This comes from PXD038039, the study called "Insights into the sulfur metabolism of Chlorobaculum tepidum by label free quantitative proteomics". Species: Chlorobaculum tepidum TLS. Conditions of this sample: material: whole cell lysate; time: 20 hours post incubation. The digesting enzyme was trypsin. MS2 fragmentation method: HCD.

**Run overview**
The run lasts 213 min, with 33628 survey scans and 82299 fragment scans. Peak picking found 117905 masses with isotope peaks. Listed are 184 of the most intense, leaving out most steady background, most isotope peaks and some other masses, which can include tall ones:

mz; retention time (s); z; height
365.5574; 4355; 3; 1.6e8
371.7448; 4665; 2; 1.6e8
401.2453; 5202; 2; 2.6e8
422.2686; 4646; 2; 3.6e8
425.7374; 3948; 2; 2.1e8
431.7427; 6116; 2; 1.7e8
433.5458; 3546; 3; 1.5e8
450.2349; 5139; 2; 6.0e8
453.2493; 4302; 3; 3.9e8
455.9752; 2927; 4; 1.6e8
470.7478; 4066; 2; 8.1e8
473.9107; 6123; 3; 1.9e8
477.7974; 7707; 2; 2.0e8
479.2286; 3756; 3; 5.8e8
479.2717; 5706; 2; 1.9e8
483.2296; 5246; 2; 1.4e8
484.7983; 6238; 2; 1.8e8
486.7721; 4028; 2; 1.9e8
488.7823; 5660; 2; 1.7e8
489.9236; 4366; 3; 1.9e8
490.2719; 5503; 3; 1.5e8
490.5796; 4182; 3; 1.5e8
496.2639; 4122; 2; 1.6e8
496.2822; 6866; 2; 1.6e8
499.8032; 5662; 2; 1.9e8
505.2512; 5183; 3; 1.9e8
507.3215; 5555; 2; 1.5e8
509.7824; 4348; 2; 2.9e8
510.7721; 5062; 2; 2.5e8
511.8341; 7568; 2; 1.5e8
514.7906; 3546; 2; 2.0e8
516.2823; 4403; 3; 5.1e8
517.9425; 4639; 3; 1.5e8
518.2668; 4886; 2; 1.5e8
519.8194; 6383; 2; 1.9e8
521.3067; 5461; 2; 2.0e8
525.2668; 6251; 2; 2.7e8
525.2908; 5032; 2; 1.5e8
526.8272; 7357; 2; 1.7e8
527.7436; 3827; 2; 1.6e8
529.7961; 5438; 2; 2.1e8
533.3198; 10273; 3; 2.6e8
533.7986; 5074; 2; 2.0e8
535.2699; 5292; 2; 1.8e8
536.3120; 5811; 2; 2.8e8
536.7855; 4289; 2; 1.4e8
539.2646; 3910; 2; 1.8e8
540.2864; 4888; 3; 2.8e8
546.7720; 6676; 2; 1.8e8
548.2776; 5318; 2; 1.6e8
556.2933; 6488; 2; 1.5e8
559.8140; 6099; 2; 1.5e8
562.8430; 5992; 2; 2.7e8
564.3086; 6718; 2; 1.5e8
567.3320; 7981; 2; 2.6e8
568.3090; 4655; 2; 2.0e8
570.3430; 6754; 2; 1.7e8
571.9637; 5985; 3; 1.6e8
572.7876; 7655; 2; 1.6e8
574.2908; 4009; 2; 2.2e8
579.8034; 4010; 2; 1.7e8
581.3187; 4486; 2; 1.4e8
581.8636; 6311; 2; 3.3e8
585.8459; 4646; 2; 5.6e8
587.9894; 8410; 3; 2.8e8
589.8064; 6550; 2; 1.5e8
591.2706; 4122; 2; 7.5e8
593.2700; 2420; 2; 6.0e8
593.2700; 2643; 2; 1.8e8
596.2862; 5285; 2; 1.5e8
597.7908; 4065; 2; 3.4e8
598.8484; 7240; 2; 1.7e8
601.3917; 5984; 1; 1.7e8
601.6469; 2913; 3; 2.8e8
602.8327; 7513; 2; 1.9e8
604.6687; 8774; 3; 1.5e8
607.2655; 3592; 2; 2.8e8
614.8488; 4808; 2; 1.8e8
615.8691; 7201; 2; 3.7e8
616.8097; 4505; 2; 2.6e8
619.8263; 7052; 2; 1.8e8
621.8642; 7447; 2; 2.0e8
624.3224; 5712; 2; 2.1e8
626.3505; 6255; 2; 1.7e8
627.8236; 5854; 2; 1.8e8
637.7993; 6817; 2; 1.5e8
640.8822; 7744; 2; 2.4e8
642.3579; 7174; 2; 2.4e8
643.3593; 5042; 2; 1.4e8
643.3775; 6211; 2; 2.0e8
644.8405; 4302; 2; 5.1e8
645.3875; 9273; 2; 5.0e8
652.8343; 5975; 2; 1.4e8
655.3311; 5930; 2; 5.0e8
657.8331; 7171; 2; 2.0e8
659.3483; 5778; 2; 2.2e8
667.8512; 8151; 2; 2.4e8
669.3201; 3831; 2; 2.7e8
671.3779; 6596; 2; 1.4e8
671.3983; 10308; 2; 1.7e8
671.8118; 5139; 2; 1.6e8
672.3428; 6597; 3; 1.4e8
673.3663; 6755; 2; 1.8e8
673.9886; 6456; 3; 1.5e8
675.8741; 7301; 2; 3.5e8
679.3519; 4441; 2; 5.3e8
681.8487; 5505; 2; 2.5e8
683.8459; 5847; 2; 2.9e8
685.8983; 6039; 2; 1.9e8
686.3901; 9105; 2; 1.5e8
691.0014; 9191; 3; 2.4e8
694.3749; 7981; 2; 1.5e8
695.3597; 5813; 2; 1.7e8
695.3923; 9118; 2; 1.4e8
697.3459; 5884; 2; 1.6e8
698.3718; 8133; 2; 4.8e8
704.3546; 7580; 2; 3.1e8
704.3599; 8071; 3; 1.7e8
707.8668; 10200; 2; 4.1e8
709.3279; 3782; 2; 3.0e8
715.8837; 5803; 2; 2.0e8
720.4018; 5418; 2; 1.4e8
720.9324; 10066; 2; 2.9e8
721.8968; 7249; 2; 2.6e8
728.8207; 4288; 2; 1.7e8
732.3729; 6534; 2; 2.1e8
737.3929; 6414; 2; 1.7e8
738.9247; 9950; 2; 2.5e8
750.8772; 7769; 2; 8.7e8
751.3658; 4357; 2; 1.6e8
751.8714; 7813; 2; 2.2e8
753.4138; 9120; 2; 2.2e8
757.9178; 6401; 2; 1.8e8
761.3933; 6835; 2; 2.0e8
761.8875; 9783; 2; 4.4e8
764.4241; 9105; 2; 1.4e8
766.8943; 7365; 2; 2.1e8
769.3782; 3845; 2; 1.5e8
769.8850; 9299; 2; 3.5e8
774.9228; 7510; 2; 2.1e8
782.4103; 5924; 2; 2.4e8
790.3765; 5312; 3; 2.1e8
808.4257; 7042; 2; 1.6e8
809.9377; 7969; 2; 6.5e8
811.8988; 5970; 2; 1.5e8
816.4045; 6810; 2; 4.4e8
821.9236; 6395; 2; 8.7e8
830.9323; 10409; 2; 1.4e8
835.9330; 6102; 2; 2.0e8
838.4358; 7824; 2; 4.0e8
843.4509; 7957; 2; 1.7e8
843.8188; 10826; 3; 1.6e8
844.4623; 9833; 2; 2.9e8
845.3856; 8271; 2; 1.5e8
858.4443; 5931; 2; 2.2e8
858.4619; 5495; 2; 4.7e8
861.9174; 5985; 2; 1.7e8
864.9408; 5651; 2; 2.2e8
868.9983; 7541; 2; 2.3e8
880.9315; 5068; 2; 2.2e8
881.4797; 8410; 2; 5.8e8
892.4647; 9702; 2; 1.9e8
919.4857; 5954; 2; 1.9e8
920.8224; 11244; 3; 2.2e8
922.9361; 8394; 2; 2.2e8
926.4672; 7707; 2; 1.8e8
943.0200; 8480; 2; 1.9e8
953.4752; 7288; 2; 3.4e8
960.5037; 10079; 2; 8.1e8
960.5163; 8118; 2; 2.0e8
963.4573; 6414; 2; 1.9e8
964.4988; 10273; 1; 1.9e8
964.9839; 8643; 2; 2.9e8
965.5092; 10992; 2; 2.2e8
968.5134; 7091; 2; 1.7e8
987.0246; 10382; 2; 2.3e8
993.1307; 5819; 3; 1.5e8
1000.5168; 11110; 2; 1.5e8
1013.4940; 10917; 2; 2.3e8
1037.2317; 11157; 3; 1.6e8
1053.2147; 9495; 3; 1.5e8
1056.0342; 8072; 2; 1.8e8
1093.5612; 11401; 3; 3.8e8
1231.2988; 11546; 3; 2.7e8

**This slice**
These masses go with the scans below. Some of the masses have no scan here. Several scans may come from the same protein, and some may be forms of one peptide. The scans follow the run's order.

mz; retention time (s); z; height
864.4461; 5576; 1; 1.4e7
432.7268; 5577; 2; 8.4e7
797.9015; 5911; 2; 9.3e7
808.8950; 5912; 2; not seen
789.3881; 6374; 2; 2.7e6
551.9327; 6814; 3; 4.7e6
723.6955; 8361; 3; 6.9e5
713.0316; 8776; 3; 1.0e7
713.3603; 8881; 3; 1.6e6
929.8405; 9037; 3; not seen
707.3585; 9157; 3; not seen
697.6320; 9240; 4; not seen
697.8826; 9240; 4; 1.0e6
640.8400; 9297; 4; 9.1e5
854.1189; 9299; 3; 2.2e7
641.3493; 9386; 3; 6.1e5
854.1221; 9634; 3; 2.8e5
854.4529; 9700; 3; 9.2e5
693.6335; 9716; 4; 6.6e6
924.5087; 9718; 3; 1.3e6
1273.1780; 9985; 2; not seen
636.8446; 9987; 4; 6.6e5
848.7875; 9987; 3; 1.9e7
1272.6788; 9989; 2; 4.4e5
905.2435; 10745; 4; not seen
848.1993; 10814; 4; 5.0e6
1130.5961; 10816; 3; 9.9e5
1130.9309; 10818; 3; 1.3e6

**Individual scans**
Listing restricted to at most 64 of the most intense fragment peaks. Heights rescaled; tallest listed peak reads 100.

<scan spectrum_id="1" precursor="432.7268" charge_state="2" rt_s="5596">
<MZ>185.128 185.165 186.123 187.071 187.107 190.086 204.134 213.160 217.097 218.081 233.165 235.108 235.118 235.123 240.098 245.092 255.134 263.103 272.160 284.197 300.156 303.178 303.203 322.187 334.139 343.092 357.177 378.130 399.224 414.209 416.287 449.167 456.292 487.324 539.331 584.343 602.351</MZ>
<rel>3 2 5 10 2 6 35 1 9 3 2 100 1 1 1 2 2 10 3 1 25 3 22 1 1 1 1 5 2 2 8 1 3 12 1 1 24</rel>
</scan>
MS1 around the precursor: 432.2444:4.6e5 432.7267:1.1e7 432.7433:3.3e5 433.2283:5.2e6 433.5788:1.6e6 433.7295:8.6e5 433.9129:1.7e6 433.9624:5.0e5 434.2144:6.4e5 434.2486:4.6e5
Sequence: DFDALVGK
Assignment confidence: 0.99
Peak labels: y2 = 204.134; y3 = 303.203; y4 = 416.287; y5 = 487.324; y6 = 602.351; b2 = 263.103; b3 = 378.130; b4 = 449.167; y2-H2O = 186.123; y2-NH3 = 187.107; y6-H2O = 584.343; b2-H2O = 245.092; a2 = 235.108; int. AL = 185.128; int. LV-CO = 185.165; int. DA = 187.071; int. LV = 213.160; int. ALV = 284.197; int. DAL = 300.156; int. FDA = 334.139; int. DALV = 399.224

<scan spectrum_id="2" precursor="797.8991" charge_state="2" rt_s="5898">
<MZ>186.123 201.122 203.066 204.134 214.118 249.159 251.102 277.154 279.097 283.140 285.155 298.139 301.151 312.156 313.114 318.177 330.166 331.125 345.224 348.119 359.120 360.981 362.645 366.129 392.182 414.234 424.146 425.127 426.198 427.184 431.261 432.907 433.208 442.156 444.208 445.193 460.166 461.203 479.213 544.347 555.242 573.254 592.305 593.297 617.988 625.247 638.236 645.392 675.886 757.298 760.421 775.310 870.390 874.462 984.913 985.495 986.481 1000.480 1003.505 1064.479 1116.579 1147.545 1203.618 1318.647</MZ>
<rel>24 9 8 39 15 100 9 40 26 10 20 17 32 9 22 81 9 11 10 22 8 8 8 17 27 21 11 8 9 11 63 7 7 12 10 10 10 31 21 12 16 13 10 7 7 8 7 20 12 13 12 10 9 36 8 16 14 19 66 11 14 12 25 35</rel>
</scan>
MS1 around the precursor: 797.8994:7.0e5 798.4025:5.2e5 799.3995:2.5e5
Sequence: IYDSIENDTIINGK
Assignment confidence: 0.99
Peak labels: y2 = 204.134; y3 = 318.177; y4 = 431.261; y5 = 544.347; y6 = 645.392; y7 = 760.421; y8 = 874.462; y9 = 1003.505; y10 = 1116.579; y11 = 1203.618; y12 = 1318.647; b2 = 277.154; b3 = 392.182; b4 = 479.213; y2-H2O = 186.123; y3-NH3 = 301.151; y4-NH3 = 414.234; y9-H2O = 985.495; y9-NH3 = 986.481; b4-H2O = 461.203; a2 = 249.159; int. SI = 201.122; int. DS = 203.066; int. YD-CO = 251.102; int. YD = 279.097; int. ING = 285.155; int. SIE-H2O = 312.156; int. NDT-H2O = 313.114; int. SIE = 330.166; int. NDT = 331.125; int. YDS-H2O = 348.119; int. END = 359.120; int. YDS = 366.129; int. SIEN = 444.208; int. DSIE = 445.193; int. ENDT = 460.166

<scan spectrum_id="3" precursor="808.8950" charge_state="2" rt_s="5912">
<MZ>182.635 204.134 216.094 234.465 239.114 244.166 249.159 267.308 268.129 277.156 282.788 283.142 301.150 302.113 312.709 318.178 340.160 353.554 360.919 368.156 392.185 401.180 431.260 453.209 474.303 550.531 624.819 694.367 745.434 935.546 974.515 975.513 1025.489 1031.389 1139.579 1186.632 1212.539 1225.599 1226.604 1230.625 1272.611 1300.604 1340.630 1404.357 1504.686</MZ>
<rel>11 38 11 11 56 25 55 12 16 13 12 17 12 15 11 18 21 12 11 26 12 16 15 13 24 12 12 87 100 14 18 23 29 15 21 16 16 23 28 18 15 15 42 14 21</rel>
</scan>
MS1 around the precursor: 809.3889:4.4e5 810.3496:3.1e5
Sequence: IYDSIENDTIINGK plus a sodium ion in place of a proton (+21.982 Da), site not determined
Assignment confidence: 0.40
Peak labels: y2 = 204.134; y3 = 318.178; y4 = 431.260; y9 = 1025.489; y11 = 1225.599; y12 = 1340.630; b2 = 277.156; b3 = 392.185; y3-NH3 = 301.150; a2 = 249.159; y11 M+1 = 1226.604

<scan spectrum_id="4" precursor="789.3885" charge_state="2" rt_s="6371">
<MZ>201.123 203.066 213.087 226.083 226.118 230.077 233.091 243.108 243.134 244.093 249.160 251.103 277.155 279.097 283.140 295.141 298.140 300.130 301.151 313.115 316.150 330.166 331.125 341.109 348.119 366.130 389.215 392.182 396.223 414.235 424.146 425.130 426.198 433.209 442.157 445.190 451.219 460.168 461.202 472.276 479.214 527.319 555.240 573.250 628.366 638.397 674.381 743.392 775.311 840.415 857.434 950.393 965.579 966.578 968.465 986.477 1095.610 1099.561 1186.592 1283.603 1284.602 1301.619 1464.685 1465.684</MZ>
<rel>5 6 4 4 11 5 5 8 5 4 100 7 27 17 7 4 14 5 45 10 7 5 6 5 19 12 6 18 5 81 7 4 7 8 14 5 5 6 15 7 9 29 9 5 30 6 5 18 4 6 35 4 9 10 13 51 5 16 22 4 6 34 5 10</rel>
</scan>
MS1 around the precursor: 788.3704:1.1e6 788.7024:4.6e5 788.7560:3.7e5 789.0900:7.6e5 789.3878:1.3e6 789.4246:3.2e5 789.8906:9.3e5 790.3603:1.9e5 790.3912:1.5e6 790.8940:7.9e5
Compared with scan 2, the neutral mass is about 17.02 Da lighter. Shared peaks include that scan's b2, b3 and b4. Shifted by that mass: scan 2's y3 to 301.151, y4 to 414.235, y5 to 527.319, y6 to 628.366, y7 to 743.392.
Sequence: IYDSIENDTIIN(-17.03)GK
Assignment confidence: 0.75
Peak labels: y3 = 301.151; y4 = 414.235; y5 = 527.319; y6 = 628.366; y7 = 743.392; y8 = 857.434; y9 = 986.477; y10 = 1099.561; y11 = 1186.592; y12 = 1301.619; y13 = 1464.685; b2 = 277.155; b3 = 392.182; b4 = 479.214; y3-H2O = 283.140; y4-H2O = 396.223; y8-NH3 = 840.415; y9-H2O = 968.465; y12-H2O = 1283.603; y12-NH3 = 1284.602; b4-H2O = 461.202; a2 = 249.160; a4 = 451.219; int. SI = 201.123; int. DS = 203.066; int. EN-H2O = 226.083; int. ND = 230.077; int. IE = 243.134; int. EN = 244.093; int. YD-CO = 251.103; int. YD = 279.097; int. DSI-H2O = 298.140; int. NDT-H2O = 313.115; int. DSI = 316.150; int. SIE = 330.166; int. NDT = 331.125; int. YDS-H2O = 348.119; int. YDS = 366.130; int. DSIE = 445.190; int. ENDT = 460.168

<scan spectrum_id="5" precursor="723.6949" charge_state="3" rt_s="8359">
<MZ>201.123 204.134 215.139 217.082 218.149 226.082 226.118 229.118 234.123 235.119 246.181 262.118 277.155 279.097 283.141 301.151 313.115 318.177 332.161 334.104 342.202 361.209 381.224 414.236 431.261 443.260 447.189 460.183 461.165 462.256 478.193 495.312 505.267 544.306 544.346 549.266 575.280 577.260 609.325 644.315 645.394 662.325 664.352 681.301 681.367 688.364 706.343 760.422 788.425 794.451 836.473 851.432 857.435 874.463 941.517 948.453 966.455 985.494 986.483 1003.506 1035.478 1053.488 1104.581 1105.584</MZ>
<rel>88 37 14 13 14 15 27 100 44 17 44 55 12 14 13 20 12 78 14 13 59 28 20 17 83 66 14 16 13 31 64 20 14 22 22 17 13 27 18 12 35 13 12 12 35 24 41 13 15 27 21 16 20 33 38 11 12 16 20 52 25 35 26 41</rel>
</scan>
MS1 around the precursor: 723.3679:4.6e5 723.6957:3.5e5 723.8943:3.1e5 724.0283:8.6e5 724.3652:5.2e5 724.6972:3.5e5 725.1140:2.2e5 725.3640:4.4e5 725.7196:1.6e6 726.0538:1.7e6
Compared with scan 2, the neutral mass is about 574.28 Da heavier. The peaks in common include scan 2's y2, y3, y4, y5, y6, y7, y8 and y9. Shifted by that mass: scan 2's b2 to 851.432 (b6 here), b3 to 966.455 (b7 here), b4 to 1053.488 (b8 here).
Sequence: IW(+31.99)DKIYDSIENDTIINGK
Assignment confidence: 0.90
Peak labels: y2 = 204.134; y3 = 318.177; y4 = 431.261; y5 = 544.346; y6 = 645.394; y7 = 760.422; y8 = 874.463; y9 = 1003.506; b2 = 332.161; b3 = 447.189; b4 = 575.280; b5 = 688.364; b6 = 851.432; b7 = 966.455; b8 = 1053.488; y3-NH3 = 301.151; y4-NH3 = 414.236; y8-NH3 = 857.435; y9-H2O = 985.494; y9-NH3 = 986.483; b7-H2O = 948.453; b8-H2O = 1035.478

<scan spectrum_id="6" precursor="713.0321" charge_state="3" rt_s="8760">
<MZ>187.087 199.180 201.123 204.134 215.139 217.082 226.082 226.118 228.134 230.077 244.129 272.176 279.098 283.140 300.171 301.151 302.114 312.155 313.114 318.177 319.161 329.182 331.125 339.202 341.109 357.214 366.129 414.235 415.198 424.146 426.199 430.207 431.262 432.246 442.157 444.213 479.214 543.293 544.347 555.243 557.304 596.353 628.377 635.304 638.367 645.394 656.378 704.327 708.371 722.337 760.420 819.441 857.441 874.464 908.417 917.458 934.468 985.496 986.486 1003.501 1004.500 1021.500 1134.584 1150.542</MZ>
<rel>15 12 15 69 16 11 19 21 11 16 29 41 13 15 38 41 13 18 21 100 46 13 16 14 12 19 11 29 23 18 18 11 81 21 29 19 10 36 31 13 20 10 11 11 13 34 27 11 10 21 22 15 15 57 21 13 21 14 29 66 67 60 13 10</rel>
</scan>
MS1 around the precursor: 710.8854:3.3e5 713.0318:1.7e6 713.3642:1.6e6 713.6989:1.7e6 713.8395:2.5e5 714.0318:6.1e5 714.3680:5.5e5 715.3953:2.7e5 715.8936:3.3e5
Against scan 5, the neutral mass is about 31.99 Da lighter. Recurring here: scan 5's y2, y3, y4, y5, y6, y7, y8 and y9. Shifted by that mass: that scan's b2 to 300.171, b3 to 415.198, b4 to 543.293, b5 to 656.378, b6 to 819.441.
Sequence: IWDKIYDSIENDTIINGK
Assignment confidence: 0.99
Peak labels: y2 = 204.134; y3 = 318.177; y4 = 431.262; y5 = 544.347; y6 = 645.394; y7 = 760.420; y8 = 874.464; y9 = 1003.501; b2 = 300.171; b3 = 415.198; b4 = 543.293; b5 = 656.378; b6 = 819.441; b7 = 934.468; b8 = 1021.500; b9 = 1134.584; y3-NH3 = 301.151; y4-NH3 = 414.235; y8-NH3 = 857.441; y9-H2O = 985.496; y9-NH3 = 986.486; b5-H2O = 638.367; a2 = 272.176; int. SI = 201.123; int. TI = 215.139; int. DT = 217.082; int. IN = 228.134; int. ND = 230.077; int. DK = 244.129; int. YD = 279.098; int. WD = 302.114; int. NDT-H2O = 313.114; int. NDT = 331.125; int. DKI = 357.214; int. YDS = 366.129; int. WDK = 430.207; int. SIEN = 444.213; int. IYDS = 479.214; y9 M+1 = 1004.500

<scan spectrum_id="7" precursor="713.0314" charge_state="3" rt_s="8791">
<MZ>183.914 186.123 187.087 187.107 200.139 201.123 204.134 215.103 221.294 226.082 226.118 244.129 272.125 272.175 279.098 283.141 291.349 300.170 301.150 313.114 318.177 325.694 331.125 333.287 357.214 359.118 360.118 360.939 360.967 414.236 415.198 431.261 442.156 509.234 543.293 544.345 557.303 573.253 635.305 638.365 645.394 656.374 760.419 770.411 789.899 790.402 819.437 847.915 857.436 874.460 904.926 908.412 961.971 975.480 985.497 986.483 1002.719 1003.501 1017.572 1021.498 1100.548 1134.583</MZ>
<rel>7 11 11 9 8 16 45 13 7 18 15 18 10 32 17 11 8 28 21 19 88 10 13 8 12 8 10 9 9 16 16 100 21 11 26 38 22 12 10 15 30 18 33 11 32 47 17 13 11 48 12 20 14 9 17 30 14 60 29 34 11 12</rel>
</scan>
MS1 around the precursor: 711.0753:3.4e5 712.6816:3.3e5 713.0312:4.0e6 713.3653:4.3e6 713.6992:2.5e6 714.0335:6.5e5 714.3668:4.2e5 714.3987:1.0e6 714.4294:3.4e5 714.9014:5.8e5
The same precursor as scan 6. Shared peaks include scan 6's y2, y3, y4, y5, y6, y7, y8 and y9.
Sequence: IWDKIYDSIENDTIINGK
Assignment confidence: 0.99
Peak labels: y2 = 204.134; y3 = 318.177; y4 = 431.261; y5 = 544.345; y6 = 645.394; y7 = 760.419; y8 = 874.460; y9 = 1003.501; b2 = 300.170; b3 = 415.198; b4 = 543.293; b5 = 656.374; b6 = 819.437; b8 = 1021.498; b9 = 1134.583; y2-H2O = 186.123; y2-NH3 = 187.107; y3-NH3 = 301.150; y4-NH3 = 414.236; y8-NH3 = 857.436; y9-H2O = 985.497; y9-NH3 = 986.483; b5-H2O = 638.365; a2 = 272.175; int. SI = 201.123; int. DK = 244.129; int. YD = 279.098; int. NDT-H2O = 313.114; int. NDT = 331.125; int. DKI = 357.214; int. END = 359.118

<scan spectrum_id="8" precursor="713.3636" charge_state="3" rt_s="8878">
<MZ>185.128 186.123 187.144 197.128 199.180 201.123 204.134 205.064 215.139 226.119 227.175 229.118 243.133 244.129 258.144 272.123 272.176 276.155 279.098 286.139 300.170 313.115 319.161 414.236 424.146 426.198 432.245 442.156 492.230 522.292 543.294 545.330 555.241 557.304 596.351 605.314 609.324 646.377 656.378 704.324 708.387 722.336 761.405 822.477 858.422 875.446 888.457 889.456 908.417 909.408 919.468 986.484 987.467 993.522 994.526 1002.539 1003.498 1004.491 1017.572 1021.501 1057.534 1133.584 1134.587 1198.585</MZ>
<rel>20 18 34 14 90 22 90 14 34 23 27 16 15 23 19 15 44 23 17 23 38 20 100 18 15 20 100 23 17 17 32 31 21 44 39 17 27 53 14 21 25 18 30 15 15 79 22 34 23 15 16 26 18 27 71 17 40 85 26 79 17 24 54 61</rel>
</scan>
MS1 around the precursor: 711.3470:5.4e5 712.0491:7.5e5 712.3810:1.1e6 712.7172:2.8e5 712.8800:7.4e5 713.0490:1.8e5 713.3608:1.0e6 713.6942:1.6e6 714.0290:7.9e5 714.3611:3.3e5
Compared with scan 6, the neutral mass is about 0.99 Da heavier. Recurring here: scan 6's b2, b4, b5, b8, b9 and y2. Moved by the same mass: scan 6's y4 to 432.245, y5 to 545.330, y6 to 646.377, y7 to 761.405, y8 to 875.446.
Sequence: IWDKIYDSIENDTIIN(+0.98)GK
Assignment confidence: 0.90
Peak labels: y2 = 204.134; y3 = 319.161; y4 = 432.245; y5 = 545.330; y6 = 646.377; y7 = 761.405; y8 = 875.446; y9 = 1004.491; b2 = 300.170; b4 = 543.294; b5 = 656.378; b8 = 1021.501; b9 = 1134.587; y2-H2O = 186.123; y4-H2O = 414.236; y8-NH3 = 858.422; y9-H2O = 986.484; y9-NH3 = 987.467; b8-H2O = 1003.498; a2 = 272.176; int. TI-CO = 187.144; int. TI-H2O = 197.128; int. II-CO = 199.180; int. SI = 201.123; int. TI = 215.139; int. II = 227.175; int. IN(+0.98) = 229.118; int. IE = 243.133; int. DK = 244.129; int. YD = 279.098; int. IN(+0.98)G = 286.139

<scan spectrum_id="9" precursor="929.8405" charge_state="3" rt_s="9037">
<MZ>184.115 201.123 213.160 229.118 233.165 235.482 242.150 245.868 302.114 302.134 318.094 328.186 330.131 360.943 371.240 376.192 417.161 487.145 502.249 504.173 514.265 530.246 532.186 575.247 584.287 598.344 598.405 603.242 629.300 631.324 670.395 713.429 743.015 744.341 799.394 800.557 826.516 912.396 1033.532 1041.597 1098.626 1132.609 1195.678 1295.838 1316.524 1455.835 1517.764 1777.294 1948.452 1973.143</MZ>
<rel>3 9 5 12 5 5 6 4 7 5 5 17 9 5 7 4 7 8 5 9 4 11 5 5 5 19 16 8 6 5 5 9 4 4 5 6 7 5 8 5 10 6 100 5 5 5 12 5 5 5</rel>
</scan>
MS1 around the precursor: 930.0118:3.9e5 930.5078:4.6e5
Sequence: VKGGM(+15.99)TVSLSGVEAFLPGSQIDVKPVR
Assignment confidence: 0.90
Peak labels: y3 = 371.240; y5 = 598.405; y6 = 713.429; y7 = 826.516; y9 = 1041.597; y10 = 1098.626; y11 = 1195.678; y11²⁺ = 598.344; y13 = 1455.835; b11 = 1033.532; b12 = 1132.609; b13²⁺ = 631.324; int. TV = 201.123; int. VE = 229.118; int. QI = 242.150; int. IDV = 328.186

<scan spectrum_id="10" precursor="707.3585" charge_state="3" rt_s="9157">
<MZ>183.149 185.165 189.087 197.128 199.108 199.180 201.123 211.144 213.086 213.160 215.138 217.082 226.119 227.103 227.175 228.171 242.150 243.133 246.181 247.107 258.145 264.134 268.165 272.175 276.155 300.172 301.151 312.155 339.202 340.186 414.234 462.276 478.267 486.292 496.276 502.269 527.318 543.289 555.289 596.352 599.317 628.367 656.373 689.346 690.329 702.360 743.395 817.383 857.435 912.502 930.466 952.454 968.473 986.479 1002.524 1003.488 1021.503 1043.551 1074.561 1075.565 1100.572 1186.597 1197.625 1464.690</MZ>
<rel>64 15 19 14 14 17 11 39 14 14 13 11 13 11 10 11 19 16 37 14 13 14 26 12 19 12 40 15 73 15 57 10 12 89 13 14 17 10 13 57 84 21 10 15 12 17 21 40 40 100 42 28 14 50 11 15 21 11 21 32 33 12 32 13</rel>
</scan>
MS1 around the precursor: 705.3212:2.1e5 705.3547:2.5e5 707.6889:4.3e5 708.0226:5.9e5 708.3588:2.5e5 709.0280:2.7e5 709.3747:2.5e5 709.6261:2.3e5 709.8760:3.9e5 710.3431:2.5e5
Compared with scan 7, the neutral mass is about 17.02 Da lighter. The peaks in common include scan 7's b2, b4, b5 and b8. Shifted by that mass: scan 7's y3 to 301.151, y4 to 414.234, y5 to 527.318, y6 to 628.367, y7 to 743.395.
Sequence: IWDKIYDSIENDTIIN(-17.03)GK
Assignment confidence: 0.70
Peak labels: y3 = 301.151; y4 = 414.234; y5 = 527.318; y6 = 628.367; y7 = 743.395; y8 = 857.435; y9 = 986.479; y11 = 1186.597; y13 = 1464.690; b2 = 300.172; b4 = 543.289; b5 = 656.373; b8 = 1021.503; b11²⁺ = 689.346; y4-NH3²⁺ = 199.108; y9-H2O = 968.473; b8-H2O = 1003.488; a2 = 272.175

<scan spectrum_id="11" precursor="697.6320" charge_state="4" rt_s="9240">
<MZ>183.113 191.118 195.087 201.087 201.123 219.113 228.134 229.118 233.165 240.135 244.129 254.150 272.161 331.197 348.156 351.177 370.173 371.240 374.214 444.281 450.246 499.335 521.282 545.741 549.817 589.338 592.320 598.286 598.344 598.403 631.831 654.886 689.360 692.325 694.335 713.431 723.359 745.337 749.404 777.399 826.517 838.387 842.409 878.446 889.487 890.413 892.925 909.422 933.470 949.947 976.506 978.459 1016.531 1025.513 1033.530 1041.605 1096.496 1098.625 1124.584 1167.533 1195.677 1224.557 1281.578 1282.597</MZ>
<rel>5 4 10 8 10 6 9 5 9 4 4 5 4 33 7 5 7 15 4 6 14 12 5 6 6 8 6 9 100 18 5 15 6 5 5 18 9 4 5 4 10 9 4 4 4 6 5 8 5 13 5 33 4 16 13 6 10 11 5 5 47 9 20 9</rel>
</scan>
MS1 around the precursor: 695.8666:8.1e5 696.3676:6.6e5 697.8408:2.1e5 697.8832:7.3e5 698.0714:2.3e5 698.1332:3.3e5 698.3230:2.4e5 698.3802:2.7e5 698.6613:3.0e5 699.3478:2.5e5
Same neutral mass as scan 9, in a different charge state, but 3 min later. Recurring here: scan 9's y3, y5, y6, y7, y9, y10, y11 and y11²⁺.
Sequence: VKGGM(+15.99)TVSLSGVEAFLPGSQIDVKPVR
Assignment confidence: 0.99
Peak labels: y3 = 371.240; y4 = 499.335; y5 = 598.403; y6 = 713.431; y7 = 826.517; y9 = 1041.605; y10 = 1098.625; y10²⁺ = 549.817; y11 = 1195.677; y11²⁺ = 598.344; y12²⁺ = 654.886; b7 = 689.360; b9 = 889.487; b10 = 976.506; b11 = 1033.530; y11-H2O²⁺ = 589.338; int. TV-H2O = 183.113; int. AF-CO = 191.118; int. EA = 201.087; int. TV = 201.123; int. AF = 219.113; int. VE = 229.118; int. SGV = 244.129; int. M(+15.99)TV = 348.156; int. PGSQ = 370.173; int. PGSQID = 598.286

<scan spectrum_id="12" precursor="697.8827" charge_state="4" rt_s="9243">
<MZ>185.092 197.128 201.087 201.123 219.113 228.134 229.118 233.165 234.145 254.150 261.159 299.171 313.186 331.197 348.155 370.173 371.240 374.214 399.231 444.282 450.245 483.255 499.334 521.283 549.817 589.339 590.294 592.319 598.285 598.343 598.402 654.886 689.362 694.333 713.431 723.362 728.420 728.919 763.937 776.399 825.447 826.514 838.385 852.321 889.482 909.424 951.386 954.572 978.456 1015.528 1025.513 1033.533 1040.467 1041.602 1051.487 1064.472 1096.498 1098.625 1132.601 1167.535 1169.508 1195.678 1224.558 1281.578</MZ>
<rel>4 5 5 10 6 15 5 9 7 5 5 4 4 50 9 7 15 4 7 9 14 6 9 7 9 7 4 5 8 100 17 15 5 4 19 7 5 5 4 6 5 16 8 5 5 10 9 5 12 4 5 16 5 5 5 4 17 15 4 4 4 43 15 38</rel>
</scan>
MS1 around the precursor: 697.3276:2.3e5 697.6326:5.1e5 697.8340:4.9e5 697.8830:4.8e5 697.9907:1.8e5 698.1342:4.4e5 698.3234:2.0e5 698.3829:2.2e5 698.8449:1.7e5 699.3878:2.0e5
Sequence: VKGGM(+15.99)TVSLSGVEAFLPGSQIDVKPVR via the M+1 peak
Assignment confidence: 0.99
Peak labels: y3 = 371.240; y4 = 499.334; y5 = 598.402; y6 = 713.431; y7 = 826.514; y8 = 954.572; y9 = 1041.602; y10 = 1098.625; y10²⁺ = 549.817; y11 = 1195.678; y11²⁺ = 598.343; y11³⁺ = 399.231; y12²⁺ = 654.886; y13²⁺ = 728.420; y14²⁺ = 763.937; b6 = 590.294; b7 = 689.362; b8 = 776.399; b9 = 889.482; b11 = 1033.533; b12 = 1132.601; y11-H2O²⁺ = 589.339; b11-H2O = 1015.528; int. PV = 197.128; int. EA = 201.087; int. TV = 201.123; int. AF = 219.113; int. VE = 229.118; int. FL-CO = 233.165; int. FL = 261.159; int. M(+15.99)TV = 348.155; int. PGSQ = 370.173; int. PGSQI = 483.255; int. PGSQID = 598.285; y13²⁺ M+1 = 728.919

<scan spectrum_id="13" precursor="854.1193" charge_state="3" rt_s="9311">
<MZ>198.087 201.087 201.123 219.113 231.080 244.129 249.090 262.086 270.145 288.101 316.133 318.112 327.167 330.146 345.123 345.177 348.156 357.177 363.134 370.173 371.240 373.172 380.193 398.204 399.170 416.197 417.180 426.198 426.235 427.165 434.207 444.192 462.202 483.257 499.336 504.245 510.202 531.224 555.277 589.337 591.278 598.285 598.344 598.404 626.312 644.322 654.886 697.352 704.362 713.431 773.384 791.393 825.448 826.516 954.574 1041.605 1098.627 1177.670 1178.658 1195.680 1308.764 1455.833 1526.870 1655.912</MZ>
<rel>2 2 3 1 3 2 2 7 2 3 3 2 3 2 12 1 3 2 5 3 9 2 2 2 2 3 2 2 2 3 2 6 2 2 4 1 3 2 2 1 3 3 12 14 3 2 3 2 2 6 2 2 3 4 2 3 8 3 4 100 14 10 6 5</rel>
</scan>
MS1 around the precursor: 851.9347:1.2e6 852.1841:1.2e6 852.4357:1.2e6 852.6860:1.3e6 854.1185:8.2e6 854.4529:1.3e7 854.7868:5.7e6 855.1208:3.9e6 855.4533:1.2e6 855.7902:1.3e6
Against scan 11, this peptide measures about 227.16 Da lighter. The peaks in common include that scan's y5, y6, y7, y9, y10, y11, y11²⁺ and y12²⁺. Moved by the same mass: scan 11's b7 to 462.202 (b5 here).
Sequence: GGM(+15.99)TVSLSGVEAFLPGSQIDVKPVR
Assignment confidence: 0.99
Peak labels: y3 = 371.240; y4 = 499.336; y5 = 598.404; y6 = 713.431; y7 = 826.516; y8 = 954.574; y9 = 1041.605; y10 = 1098.627; y11 = 1195.680; y11²⁺ = 598.344; y12 = 1308.764; y12²⁺ = 654.886; y13 = 1455.833; y14 = 1526.870; y15 = 1655.912; b3 = 262.086; b4 = 363.134; b5 = 462.202; y11-H2O = 1177.670; y11-NH3 = 1178.658; y11-H2O²⁺ = 589.337; b3-CH4SO = 198.087; b4-H2O = 345.123; b5-CH4SO = 398.204; b5-H2O = 444.192; b6-H2O = 531.224; a5 = 434.207; int. EA = 201.087; int. TV = 201.123; int. AF = 219.113; int. M(+15.99)T-H2O = 231.080; int. SGV = 244.129; int. M(+15.99)T = 249.090; int. EAF-H2O = 330.146; int. SLSG = 345.177; int. EAF = 348.156; int. QID = 357.177; int. PGSQ = 370.173; int. SGVE = 373.172; int. PGSQI = 483.257; int. PGSQID = 598.285

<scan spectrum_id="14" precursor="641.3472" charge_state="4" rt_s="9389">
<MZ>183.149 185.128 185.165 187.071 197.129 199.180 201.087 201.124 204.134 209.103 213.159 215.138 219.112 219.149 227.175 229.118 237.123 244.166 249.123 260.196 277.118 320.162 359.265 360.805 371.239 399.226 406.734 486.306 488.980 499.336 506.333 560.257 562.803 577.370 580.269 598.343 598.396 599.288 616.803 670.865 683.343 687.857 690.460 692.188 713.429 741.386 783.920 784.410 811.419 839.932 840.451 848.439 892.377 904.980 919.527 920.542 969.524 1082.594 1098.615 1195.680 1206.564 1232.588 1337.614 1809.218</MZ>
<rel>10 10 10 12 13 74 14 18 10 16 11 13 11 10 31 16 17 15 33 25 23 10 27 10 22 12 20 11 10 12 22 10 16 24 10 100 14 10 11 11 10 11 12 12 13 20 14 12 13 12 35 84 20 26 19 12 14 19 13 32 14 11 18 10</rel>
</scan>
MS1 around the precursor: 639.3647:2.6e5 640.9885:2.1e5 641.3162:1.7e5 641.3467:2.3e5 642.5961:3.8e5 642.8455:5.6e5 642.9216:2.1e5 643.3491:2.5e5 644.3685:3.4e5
Sequence: GGM(+15.99)TVSLSGVEAFLPGSQIDVKPVR via the M+2 peak
Assignment confidence: 0.90
Peak labels: y3 = 371.239; y4 = 499.336; y5 = 598.396; y6 = 713.429; y10 = 1098.615; y11 = 1195.680; y11²⁺ = 598.343; y11³⁺ = 399.226

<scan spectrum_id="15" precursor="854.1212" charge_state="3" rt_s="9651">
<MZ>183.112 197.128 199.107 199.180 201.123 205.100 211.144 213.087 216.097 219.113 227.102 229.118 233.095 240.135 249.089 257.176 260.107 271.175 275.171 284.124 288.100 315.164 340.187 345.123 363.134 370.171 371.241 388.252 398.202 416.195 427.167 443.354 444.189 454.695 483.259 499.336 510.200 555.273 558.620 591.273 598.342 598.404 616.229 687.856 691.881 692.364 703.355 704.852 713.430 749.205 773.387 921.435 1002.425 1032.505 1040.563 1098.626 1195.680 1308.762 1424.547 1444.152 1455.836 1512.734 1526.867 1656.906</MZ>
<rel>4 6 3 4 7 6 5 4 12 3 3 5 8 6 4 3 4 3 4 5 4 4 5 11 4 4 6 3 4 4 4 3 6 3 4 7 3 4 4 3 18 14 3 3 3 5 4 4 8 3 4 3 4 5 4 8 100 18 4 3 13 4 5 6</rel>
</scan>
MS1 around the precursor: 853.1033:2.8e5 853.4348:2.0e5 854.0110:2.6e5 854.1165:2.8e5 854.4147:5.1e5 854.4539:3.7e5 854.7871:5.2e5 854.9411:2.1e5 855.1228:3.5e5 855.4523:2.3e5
The same precursor as scan 13, but 6 min later. Shared peaks include that scan's y5, y6, y10, y11, y11²⁺, y12, y13 and y14.
Sequence: GGM(+15.99)TVSLSGVEAFLPGSQIDVKPVR
Assignment confidence: 0.90
Peak labels: y3 = 371.241; y4 = 499.336; y5 = 598.404; y6 = 713.430; y10 = 1098.626; y11 = 1195.680; y11²⁺ = 598.342; y12 = 1308.762; y13 = 1455.836; y14 = 1526.867; b4 = 363.134; b4-H2O = 345.123; b5-CH4SO = 398.202; b5-H2O = 444.189; int. TV-H2O = 183.112; int. PV = 197.128; int. TV = 201.123; int. LP = 211.144; int. SQ = 216.097; int. AF = 219.113; int. VE = 229.118; int. M(+15.99)T = 249.089; int. PGSQ = 370.171; int. PGSQI = 483.259

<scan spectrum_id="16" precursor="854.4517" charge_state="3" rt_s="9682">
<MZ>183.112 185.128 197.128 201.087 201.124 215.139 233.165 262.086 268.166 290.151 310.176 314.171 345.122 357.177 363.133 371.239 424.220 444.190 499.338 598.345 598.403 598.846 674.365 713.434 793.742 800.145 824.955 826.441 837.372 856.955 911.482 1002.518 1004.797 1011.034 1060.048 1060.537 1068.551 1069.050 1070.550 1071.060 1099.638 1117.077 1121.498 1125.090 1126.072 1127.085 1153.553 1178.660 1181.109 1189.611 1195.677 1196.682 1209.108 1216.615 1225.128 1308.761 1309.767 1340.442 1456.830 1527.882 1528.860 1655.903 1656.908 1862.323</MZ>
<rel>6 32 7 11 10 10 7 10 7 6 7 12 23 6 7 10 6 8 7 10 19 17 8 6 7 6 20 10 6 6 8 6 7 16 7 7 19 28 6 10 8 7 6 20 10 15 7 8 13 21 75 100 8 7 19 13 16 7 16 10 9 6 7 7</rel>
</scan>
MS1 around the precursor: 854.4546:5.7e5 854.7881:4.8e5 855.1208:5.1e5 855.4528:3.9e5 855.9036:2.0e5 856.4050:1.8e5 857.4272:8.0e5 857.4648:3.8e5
Sequence: GGM(+15.99)TVSLSGVEAFLPGSQIDVKPVR via the M+1 peak
Assignment confidence: 0.70
Not ruled out: GGM(+15.99)TVSLSGVEAFLPGSQ(+0.98)IDVKPVR (0.15)
The 1 Da shift has two readings: isotope or deamidation.
Peak labels, taking the likeliest candidate: y3 = 371.239; y4 = 499.338; y5 = 598.403; y6 = 713.434; y11 = 1195.677; y11²⁺ = 598.345; y12 = 1308.761; y15 = 1655.903; b3 = 262.086; b4 = 363.133; y11-NH3 = 1178.660; b4-H2O = 345.122; b5-H2O = 444.190; int. LPG = 268.166; int. QID = 357.177; y11²⁺ M+1 = 598.846; y11 M+1 = 1196.682; y12 M+1 = 1309.767; y15 M+1 = 1656.908

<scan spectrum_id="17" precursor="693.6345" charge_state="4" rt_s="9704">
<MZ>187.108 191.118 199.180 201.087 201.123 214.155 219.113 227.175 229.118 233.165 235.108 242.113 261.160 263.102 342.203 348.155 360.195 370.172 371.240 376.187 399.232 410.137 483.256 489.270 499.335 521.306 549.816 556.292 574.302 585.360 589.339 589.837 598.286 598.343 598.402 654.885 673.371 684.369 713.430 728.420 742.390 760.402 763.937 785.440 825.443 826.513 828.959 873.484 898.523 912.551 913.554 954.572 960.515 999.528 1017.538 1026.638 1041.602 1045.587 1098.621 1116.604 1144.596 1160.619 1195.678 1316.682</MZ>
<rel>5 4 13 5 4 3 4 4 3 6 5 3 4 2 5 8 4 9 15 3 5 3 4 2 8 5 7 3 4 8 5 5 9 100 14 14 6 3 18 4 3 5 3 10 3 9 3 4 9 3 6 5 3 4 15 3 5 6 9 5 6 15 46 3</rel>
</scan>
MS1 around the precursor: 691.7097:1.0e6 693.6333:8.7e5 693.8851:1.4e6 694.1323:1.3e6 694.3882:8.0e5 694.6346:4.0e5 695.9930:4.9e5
Relative to scan 11, this peptide measures about 15.99 Da lighter. Recurring here: scan 11's y6, y7, y9, y10, y10²⁺, y11, y11²⁺ and y12²⁺. Moved by the same mass: scan 11's b7 to 673.371, b9 to 873.484, b10 to 960.515, b11 to 1017.538.
Sequence: VKGGMTVSLSGVEAFLPGSQIDVKPVR
Assignment confidence: 0.99
Peak labels: y3 = 371.240; y4 = 499.335; y5 = 598.402; y6 = 713.430; y7 = 826.513; y8 = 954.572; y9 = 1041.602; y9²⁺ = 521.306; y10 = 1098.621; y10²⁺ = 549.816; y11 = 1195.678; y11²⁺ = 598.343; y11³⁺ = 399.232; y12²⁺ = 654.885; y13²⁺ = 728.420; y14²⁺ = 763.937; b6 = 574.302; b7 = 673.371; b8 = 760.402; b9 = 873.484; b10 = 960.515; b11 = 1017.538; b12 = 1116.604; b14 = 1316.682; y11-H2O²⁺ = 589.339; b6-H2O = 556.292; b8-H2O = 742.390; b11-H2O = 999.528; int. VS = 187.108; int. AF-CO = 191.118; int. EA = 201.087; int. TV = 201.123; int. AF = 219.113; int. VE = 229.118; int. FL-CO = 233.165; int. PGS = 242.113; int. FL = 261.160; int. EAF = 348.155; int. PGSQ = 370.172; int. PGSQI = 483.256; int. PGSQID = 598.286; y11-H2O²⁺ M+1 = 589.837
Apparently also in the isolation window: LIDFLEAPLVEK/2 at m/z 693.90, with b2 = 227.175; b3 = 342.203; b4 = 489.270; y5 = 585.360; y7 = 785.440; y8 = 898.523; y9 = 1045.587; y10 = 1160.619

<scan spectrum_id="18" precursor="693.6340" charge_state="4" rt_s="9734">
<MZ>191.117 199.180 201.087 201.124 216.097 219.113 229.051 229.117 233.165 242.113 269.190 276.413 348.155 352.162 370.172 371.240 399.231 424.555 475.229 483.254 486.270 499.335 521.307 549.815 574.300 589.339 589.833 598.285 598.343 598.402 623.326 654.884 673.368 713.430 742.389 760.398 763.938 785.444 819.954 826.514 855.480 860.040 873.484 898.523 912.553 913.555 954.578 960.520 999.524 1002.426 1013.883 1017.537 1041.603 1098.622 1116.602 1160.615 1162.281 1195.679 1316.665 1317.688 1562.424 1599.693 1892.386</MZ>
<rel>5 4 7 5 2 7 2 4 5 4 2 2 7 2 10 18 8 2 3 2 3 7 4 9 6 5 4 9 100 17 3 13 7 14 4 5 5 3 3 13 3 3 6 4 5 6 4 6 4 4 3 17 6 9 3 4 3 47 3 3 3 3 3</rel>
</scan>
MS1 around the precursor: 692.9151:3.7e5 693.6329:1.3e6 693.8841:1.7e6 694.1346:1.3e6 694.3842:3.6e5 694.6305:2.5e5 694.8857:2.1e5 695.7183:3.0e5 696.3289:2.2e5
Same precursor as scan 17. The peaks in common include that scan's y9²⁺, y10, y10²⁺, y11, y11²⁺, y11³⁺, y12²⁺ and y14²⁺.
Sequence: VKGGMTVSLSGVEAFLPGSQIDVKPVR
Assignment confidence: 0.99
Peak labels: y3 = 371.240; y4 = 499.335; y5 = 598.402; y6 = 713.430; y7 = 826.514; y8 = 954.578; y9 = 1041.603; y9²⁺ = 521.307; y10 = 1098.622; y10²⁺ = 549.815; y11 = 1195.679; y11²⁺ = 598.343; y11³⁺ = 399.231; y12²⁺ = 654.884; y14²⁺ = 763.938; b6 = 574.300; b7 = 673.368; b8 = 760.398; b9 = 873.484; b10 = 960.520; b11 = 1017.537; b12 = 1116.602; b13²⁺ = 623.326; y11-H2O²⁺ = 589.339; y11-NH3²⁺ = 589.833; y15-NH3²⁺ = 819.954; b8-H2O = 742.389; b9-H2O = 855.480; b11-H2O = 999.524; int. AF-CO = 191.117; int. EA = 201.087; int. TV = 201.124; int. SQ = 216.097; int. AF = 219.113; int. VE = 229.117; int. PGS = 242.113; int. EAF = 348.155; int. PGSQ = 370.172; int. PGSQI = 483.254; int. PGSQID = 598.285

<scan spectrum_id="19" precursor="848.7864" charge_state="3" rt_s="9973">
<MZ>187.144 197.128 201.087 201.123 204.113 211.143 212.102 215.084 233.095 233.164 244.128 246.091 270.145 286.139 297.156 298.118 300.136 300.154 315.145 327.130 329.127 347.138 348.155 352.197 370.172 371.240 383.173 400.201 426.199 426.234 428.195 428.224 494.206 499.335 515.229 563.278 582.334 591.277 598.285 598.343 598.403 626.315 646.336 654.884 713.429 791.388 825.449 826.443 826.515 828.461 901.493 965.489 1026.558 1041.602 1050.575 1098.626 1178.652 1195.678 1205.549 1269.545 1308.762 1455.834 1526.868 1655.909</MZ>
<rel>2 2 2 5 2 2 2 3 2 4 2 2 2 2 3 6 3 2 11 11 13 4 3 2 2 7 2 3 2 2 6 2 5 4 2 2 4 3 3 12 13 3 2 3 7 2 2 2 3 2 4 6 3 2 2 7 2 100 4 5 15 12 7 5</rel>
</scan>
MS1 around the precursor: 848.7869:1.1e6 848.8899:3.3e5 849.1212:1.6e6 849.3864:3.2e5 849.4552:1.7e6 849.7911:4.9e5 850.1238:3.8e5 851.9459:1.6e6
Against scan 13, this peptide measures about 16.00 Da lighter. Recurring here: that scan's y10, y11, y11²⁺, y12, y12²⁺, y13, y14 and y15. Shifted by that mass: scan 13's b3 to 246.091, b4 to 347.138.
Sequence: GGMTVSLSGVEAFLPGSQIDVKPVR
Assignment confidence: 0.99
Peak labels: y3 = 371.240; y4 = 499.335; y5 = 598.403; y6 = 713.429; y7 = 826.515; y9 = 1041.602; y10 = 1098.626; y11 = 1195.678; y11²⁺ = 598.343; y12 = 1308.762; y12²⁺ = 654.884; y13 = 1455.834; y14 = 1526.868; y15 = 1655.909; y15²⁺ = 828.461; b3 = 246.091; b4 = 347.138; y11-NH3 = 1178.652; b4-H2O = 329.127; b5-H2O = 428.195; b6-H2O = 515.229; int. PV = 197.128; int. EA = 201.087; int. TV = 201.123; int. LP = 211.143; int. MT-H2O = 215.084; int. MT = 233.095; int. SGV = 244.128; int. GVE = 286.139; int. VEA = 300.154; int. EAF = 348.155; int. PGSQ = 370.172; int. PGSQID = 598.285

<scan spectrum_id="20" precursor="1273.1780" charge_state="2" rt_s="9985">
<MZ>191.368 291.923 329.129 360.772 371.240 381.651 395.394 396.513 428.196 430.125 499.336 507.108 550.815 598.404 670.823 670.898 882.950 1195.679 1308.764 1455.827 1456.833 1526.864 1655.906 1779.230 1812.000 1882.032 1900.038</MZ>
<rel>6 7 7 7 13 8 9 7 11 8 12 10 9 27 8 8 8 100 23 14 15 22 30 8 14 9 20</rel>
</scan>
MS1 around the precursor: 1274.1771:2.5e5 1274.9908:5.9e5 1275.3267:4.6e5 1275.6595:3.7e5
Sequence: GGMTVSLSGVEAFLPGSQIDVKPVR via the M+1 peak
Assignment confidence: 0.90
Peak labels: y3 = 371.240; y4 = 499.336; y5 = 598.404; y11 = 1195.679; y12 = 1308.764; y13 = 1455.827; y14 = 1526.864; y15 = 1655.906; y17 = 1812.000; b4-H2O = 329.129; b5-H2O = 428.196; y13 M+1 = 1456.833

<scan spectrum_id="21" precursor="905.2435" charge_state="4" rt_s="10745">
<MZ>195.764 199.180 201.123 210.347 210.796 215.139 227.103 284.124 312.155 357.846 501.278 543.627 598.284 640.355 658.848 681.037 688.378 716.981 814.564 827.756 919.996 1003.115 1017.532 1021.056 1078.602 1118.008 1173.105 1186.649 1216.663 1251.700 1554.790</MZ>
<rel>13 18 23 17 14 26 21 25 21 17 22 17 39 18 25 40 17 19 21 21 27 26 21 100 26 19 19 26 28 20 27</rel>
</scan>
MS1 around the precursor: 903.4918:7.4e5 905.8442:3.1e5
Sequence: VKGGMTVSLSGVEAFLPGSQIDVKPVRDFDALVGK via the M+1 peak
Assignment confidence: 0.60
Peak labels: y11 = 1216.663; y19²⁺ = 1021.056; y19³⁺ = 681.037; y22²⁺ = 1186.649; b11 = 1017.532; b14²⁺ = 658.848; int. PGSQID = 598.284

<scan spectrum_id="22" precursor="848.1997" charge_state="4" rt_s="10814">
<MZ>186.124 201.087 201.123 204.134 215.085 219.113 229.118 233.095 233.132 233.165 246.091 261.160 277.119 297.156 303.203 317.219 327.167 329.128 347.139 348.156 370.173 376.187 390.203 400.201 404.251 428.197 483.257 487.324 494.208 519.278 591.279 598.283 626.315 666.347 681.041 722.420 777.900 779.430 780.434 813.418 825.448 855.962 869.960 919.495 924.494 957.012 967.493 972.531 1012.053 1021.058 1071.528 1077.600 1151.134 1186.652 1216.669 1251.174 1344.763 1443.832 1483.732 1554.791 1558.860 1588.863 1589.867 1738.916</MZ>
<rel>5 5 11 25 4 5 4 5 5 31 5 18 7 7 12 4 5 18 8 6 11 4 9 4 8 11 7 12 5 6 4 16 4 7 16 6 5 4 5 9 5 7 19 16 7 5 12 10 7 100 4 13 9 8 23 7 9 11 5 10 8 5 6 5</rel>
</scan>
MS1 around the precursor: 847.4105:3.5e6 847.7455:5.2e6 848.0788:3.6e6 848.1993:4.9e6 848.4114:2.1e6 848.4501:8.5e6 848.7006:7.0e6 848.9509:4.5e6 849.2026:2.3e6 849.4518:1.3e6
Compared with scan 19, this peptide measures about 845.43 Da heavier. Shared peaks include scan 19's b3 and b4. Moved by the same mass, divided by the ion's charge: scan 19's y3 to 1216.669 (y11 here), y4 to 1344.763 (y12 here), y5 to 1443.832 (y13 here), y6 to 1558.860 (y14 here), y11²⁺ to 1021.058 (y19²⁺ here).
Sequence: GGMTVSLSGVEAFLPGSQIDVKPVRDFDALVGK
Assignment confidence: 0.90
Peak labels: y2 = 204.134; y3 = 303.203; y5 = 487.324; y11 = 1216.669; y12 = 1344.763; y13 = 1443.832; y13²⁺ = 722.420; y14 = 1558.860; y18²⁺ = 972.531; y19²⁺ = 1021.058; y19³⁺ = 681.041; y20²⁺ = 1077.600; y21²⁺ = 1151.134; y22²⁺ = 1186.652; y23²⁺ = 1251.174; b3 = 246.091; b4 = 347.139; y2-H2O = 186.124; y19-H2O²⁺ = 1012.053; b4-H2O = 329.128; b5-H2O = 428.197; int. EA = 201.087; int. TV = 201.123; int. MT-H2O = 215.085; int. AF = 219.113; int. VE = 229.118; int. MT = 233.095; int. EAF = 348.156; int. PGSQ = 370.173; int. PGSQI = 483.257; int. PGSQID = 598.283
Apparently also in the isolation window: IFEVM(+15.99)VEGHWETVGMLFDSLGK/3 at m/z 847.41, with b2 = 261.160; y3 = 317.219; b3 = 390.203; y4 = 404.251; y5 = 519.278; y6 = 666.347; y7 = 779.430; y9 = 967.493

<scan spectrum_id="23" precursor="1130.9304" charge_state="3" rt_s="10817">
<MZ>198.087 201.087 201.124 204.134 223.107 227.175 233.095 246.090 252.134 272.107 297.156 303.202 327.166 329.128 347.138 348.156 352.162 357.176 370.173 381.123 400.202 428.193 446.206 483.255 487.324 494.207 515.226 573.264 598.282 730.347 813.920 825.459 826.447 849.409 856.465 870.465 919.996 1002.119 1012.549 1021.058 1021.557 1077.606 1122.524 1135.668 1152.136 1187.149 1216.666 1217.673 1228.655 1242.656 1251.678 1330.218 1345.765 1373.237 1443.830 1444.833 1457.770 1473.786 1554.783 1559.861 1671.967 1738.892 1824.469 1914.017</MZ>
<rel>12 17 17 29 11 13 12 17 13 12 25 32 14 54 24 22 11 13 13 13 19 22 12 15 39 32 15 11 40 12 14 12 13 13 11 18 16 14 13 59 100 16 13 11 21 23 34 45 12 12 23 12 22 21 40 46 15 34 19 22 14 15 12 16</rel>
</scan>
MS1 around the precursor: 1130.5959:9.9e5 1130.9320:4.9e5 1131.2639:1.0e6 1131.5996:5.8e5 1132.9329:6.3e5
Sequence: none found

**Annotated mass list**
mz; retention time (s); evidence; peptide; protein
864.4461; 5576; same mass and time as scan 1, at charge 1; DFDALVGK; rpsA
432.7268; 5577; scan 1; DFDALVGK; rpsA
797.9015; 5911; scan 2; IYDSIENDTIINGK; rpsA
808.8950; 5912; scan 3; IYDSIENDTIINGK plus a sodium ion in place of a proton (+21.982 Da), site not determined (only a guess); rpsA, if the peptide is right
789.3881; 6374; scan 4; IYDSIENDTIIN(-17.03)GK (uncertain); rpsA, if the peptide is right
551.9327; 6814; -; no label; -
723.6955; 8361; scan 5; IW(+31.99)DKIYDSIENDTIINGK; rpsA
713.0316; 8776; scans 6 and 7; IWDKIYDSIENDTIINGK; rpsA
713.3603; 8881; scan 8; IWDKIYDSIENDTIIN(+0.98)GK; rpsA
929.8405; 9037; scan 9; VKGGM(+15.99)TVSLSGVEAFLPGSQIDVKPVR; rpsA
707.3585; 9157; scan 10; IWDKIYDSIENDTIIN(-17.03)GK (uncertain); rpsA, if the peptide is right
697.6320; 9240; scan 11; VKGGM(+15.99)TVSLSGVEAFLPGSQIDVKPVR; rpsA
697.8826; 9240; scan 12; VKGGM(+15.99)TVSLSGVEAFLPGSQIDVKPVR via the M+1 peak; rpsA
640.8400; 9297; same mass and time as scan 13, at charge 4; GGM(+15.99)TVSLSGVEAFLPGSQIDVKPVR; rpsA
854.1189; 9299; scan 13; GGM(+15.99)TVSLSGVEAFLPGSQIDVKPVR; rpsA
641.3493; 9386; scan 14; GGM(+15.99)TVSLSGVEAFLPGSQIDVKPVR via the M+2 peak; rpsA
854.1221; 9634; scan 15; GGM(+15.99)TVSLSGVEAFLPGSQIDVKPVR; rpsA
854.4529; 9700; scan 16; GGM(+15.99)TVSLSGVEAFLPGSQIDVKPVR via the M+1 peak (uncertain); rpsA
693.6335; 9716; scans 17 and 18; VKGGMTVSLSGVEAFLPGSQIDVKPVR; rpsA
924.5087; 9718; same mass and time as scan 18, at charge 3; VKGGMTVSLSGVEAFLPGSQIDVKPVR; rpsA
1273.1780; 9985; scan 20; GGMTVSLSGVEAFLPGSQIDVKPVR via the M+1 peak; rpsA
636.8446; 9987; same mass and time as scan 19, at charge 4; GGMTVSLSGVEAFLPGSQIDVKPVR; rpsA
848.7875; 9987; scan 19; GGMTVSLSGVEAFLPGSQIDVKPVR; rpsA
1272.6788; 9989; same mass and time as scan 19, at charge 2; GGMTVSLSGVEAFLPGSQIDVKPVR; rpsA
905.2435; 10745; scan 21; VKGGMTVSLSGVEAFLPGSQIDVKPVRDFDALVGK via the M+1 peak (uncertain); rpsA, if the peptide is right
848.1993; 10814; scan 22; GGMTVSLSGVEAFLPGSQIDVKPVRDFDALVGK; rpsA
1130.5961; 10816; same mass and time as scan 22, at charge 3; GGMTVSLSGVEAFLPGSQIDVKPVRDFDALVGK; rpsA
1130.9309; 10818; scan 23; no label; -

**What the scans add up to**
- Scans 1, 2, 5, 6, 7, 8, 9, 11, 12, 13, 14, 15, 16, 17, 18, 19, 20 and 22: 6 peptides of 30S ribosomal protein S1 (rpsA, Q8KFN4). These scans cover residues 85-102 and 107-141 of its 550 residues. Scans 3, 4, 10 and 21 may belong here too.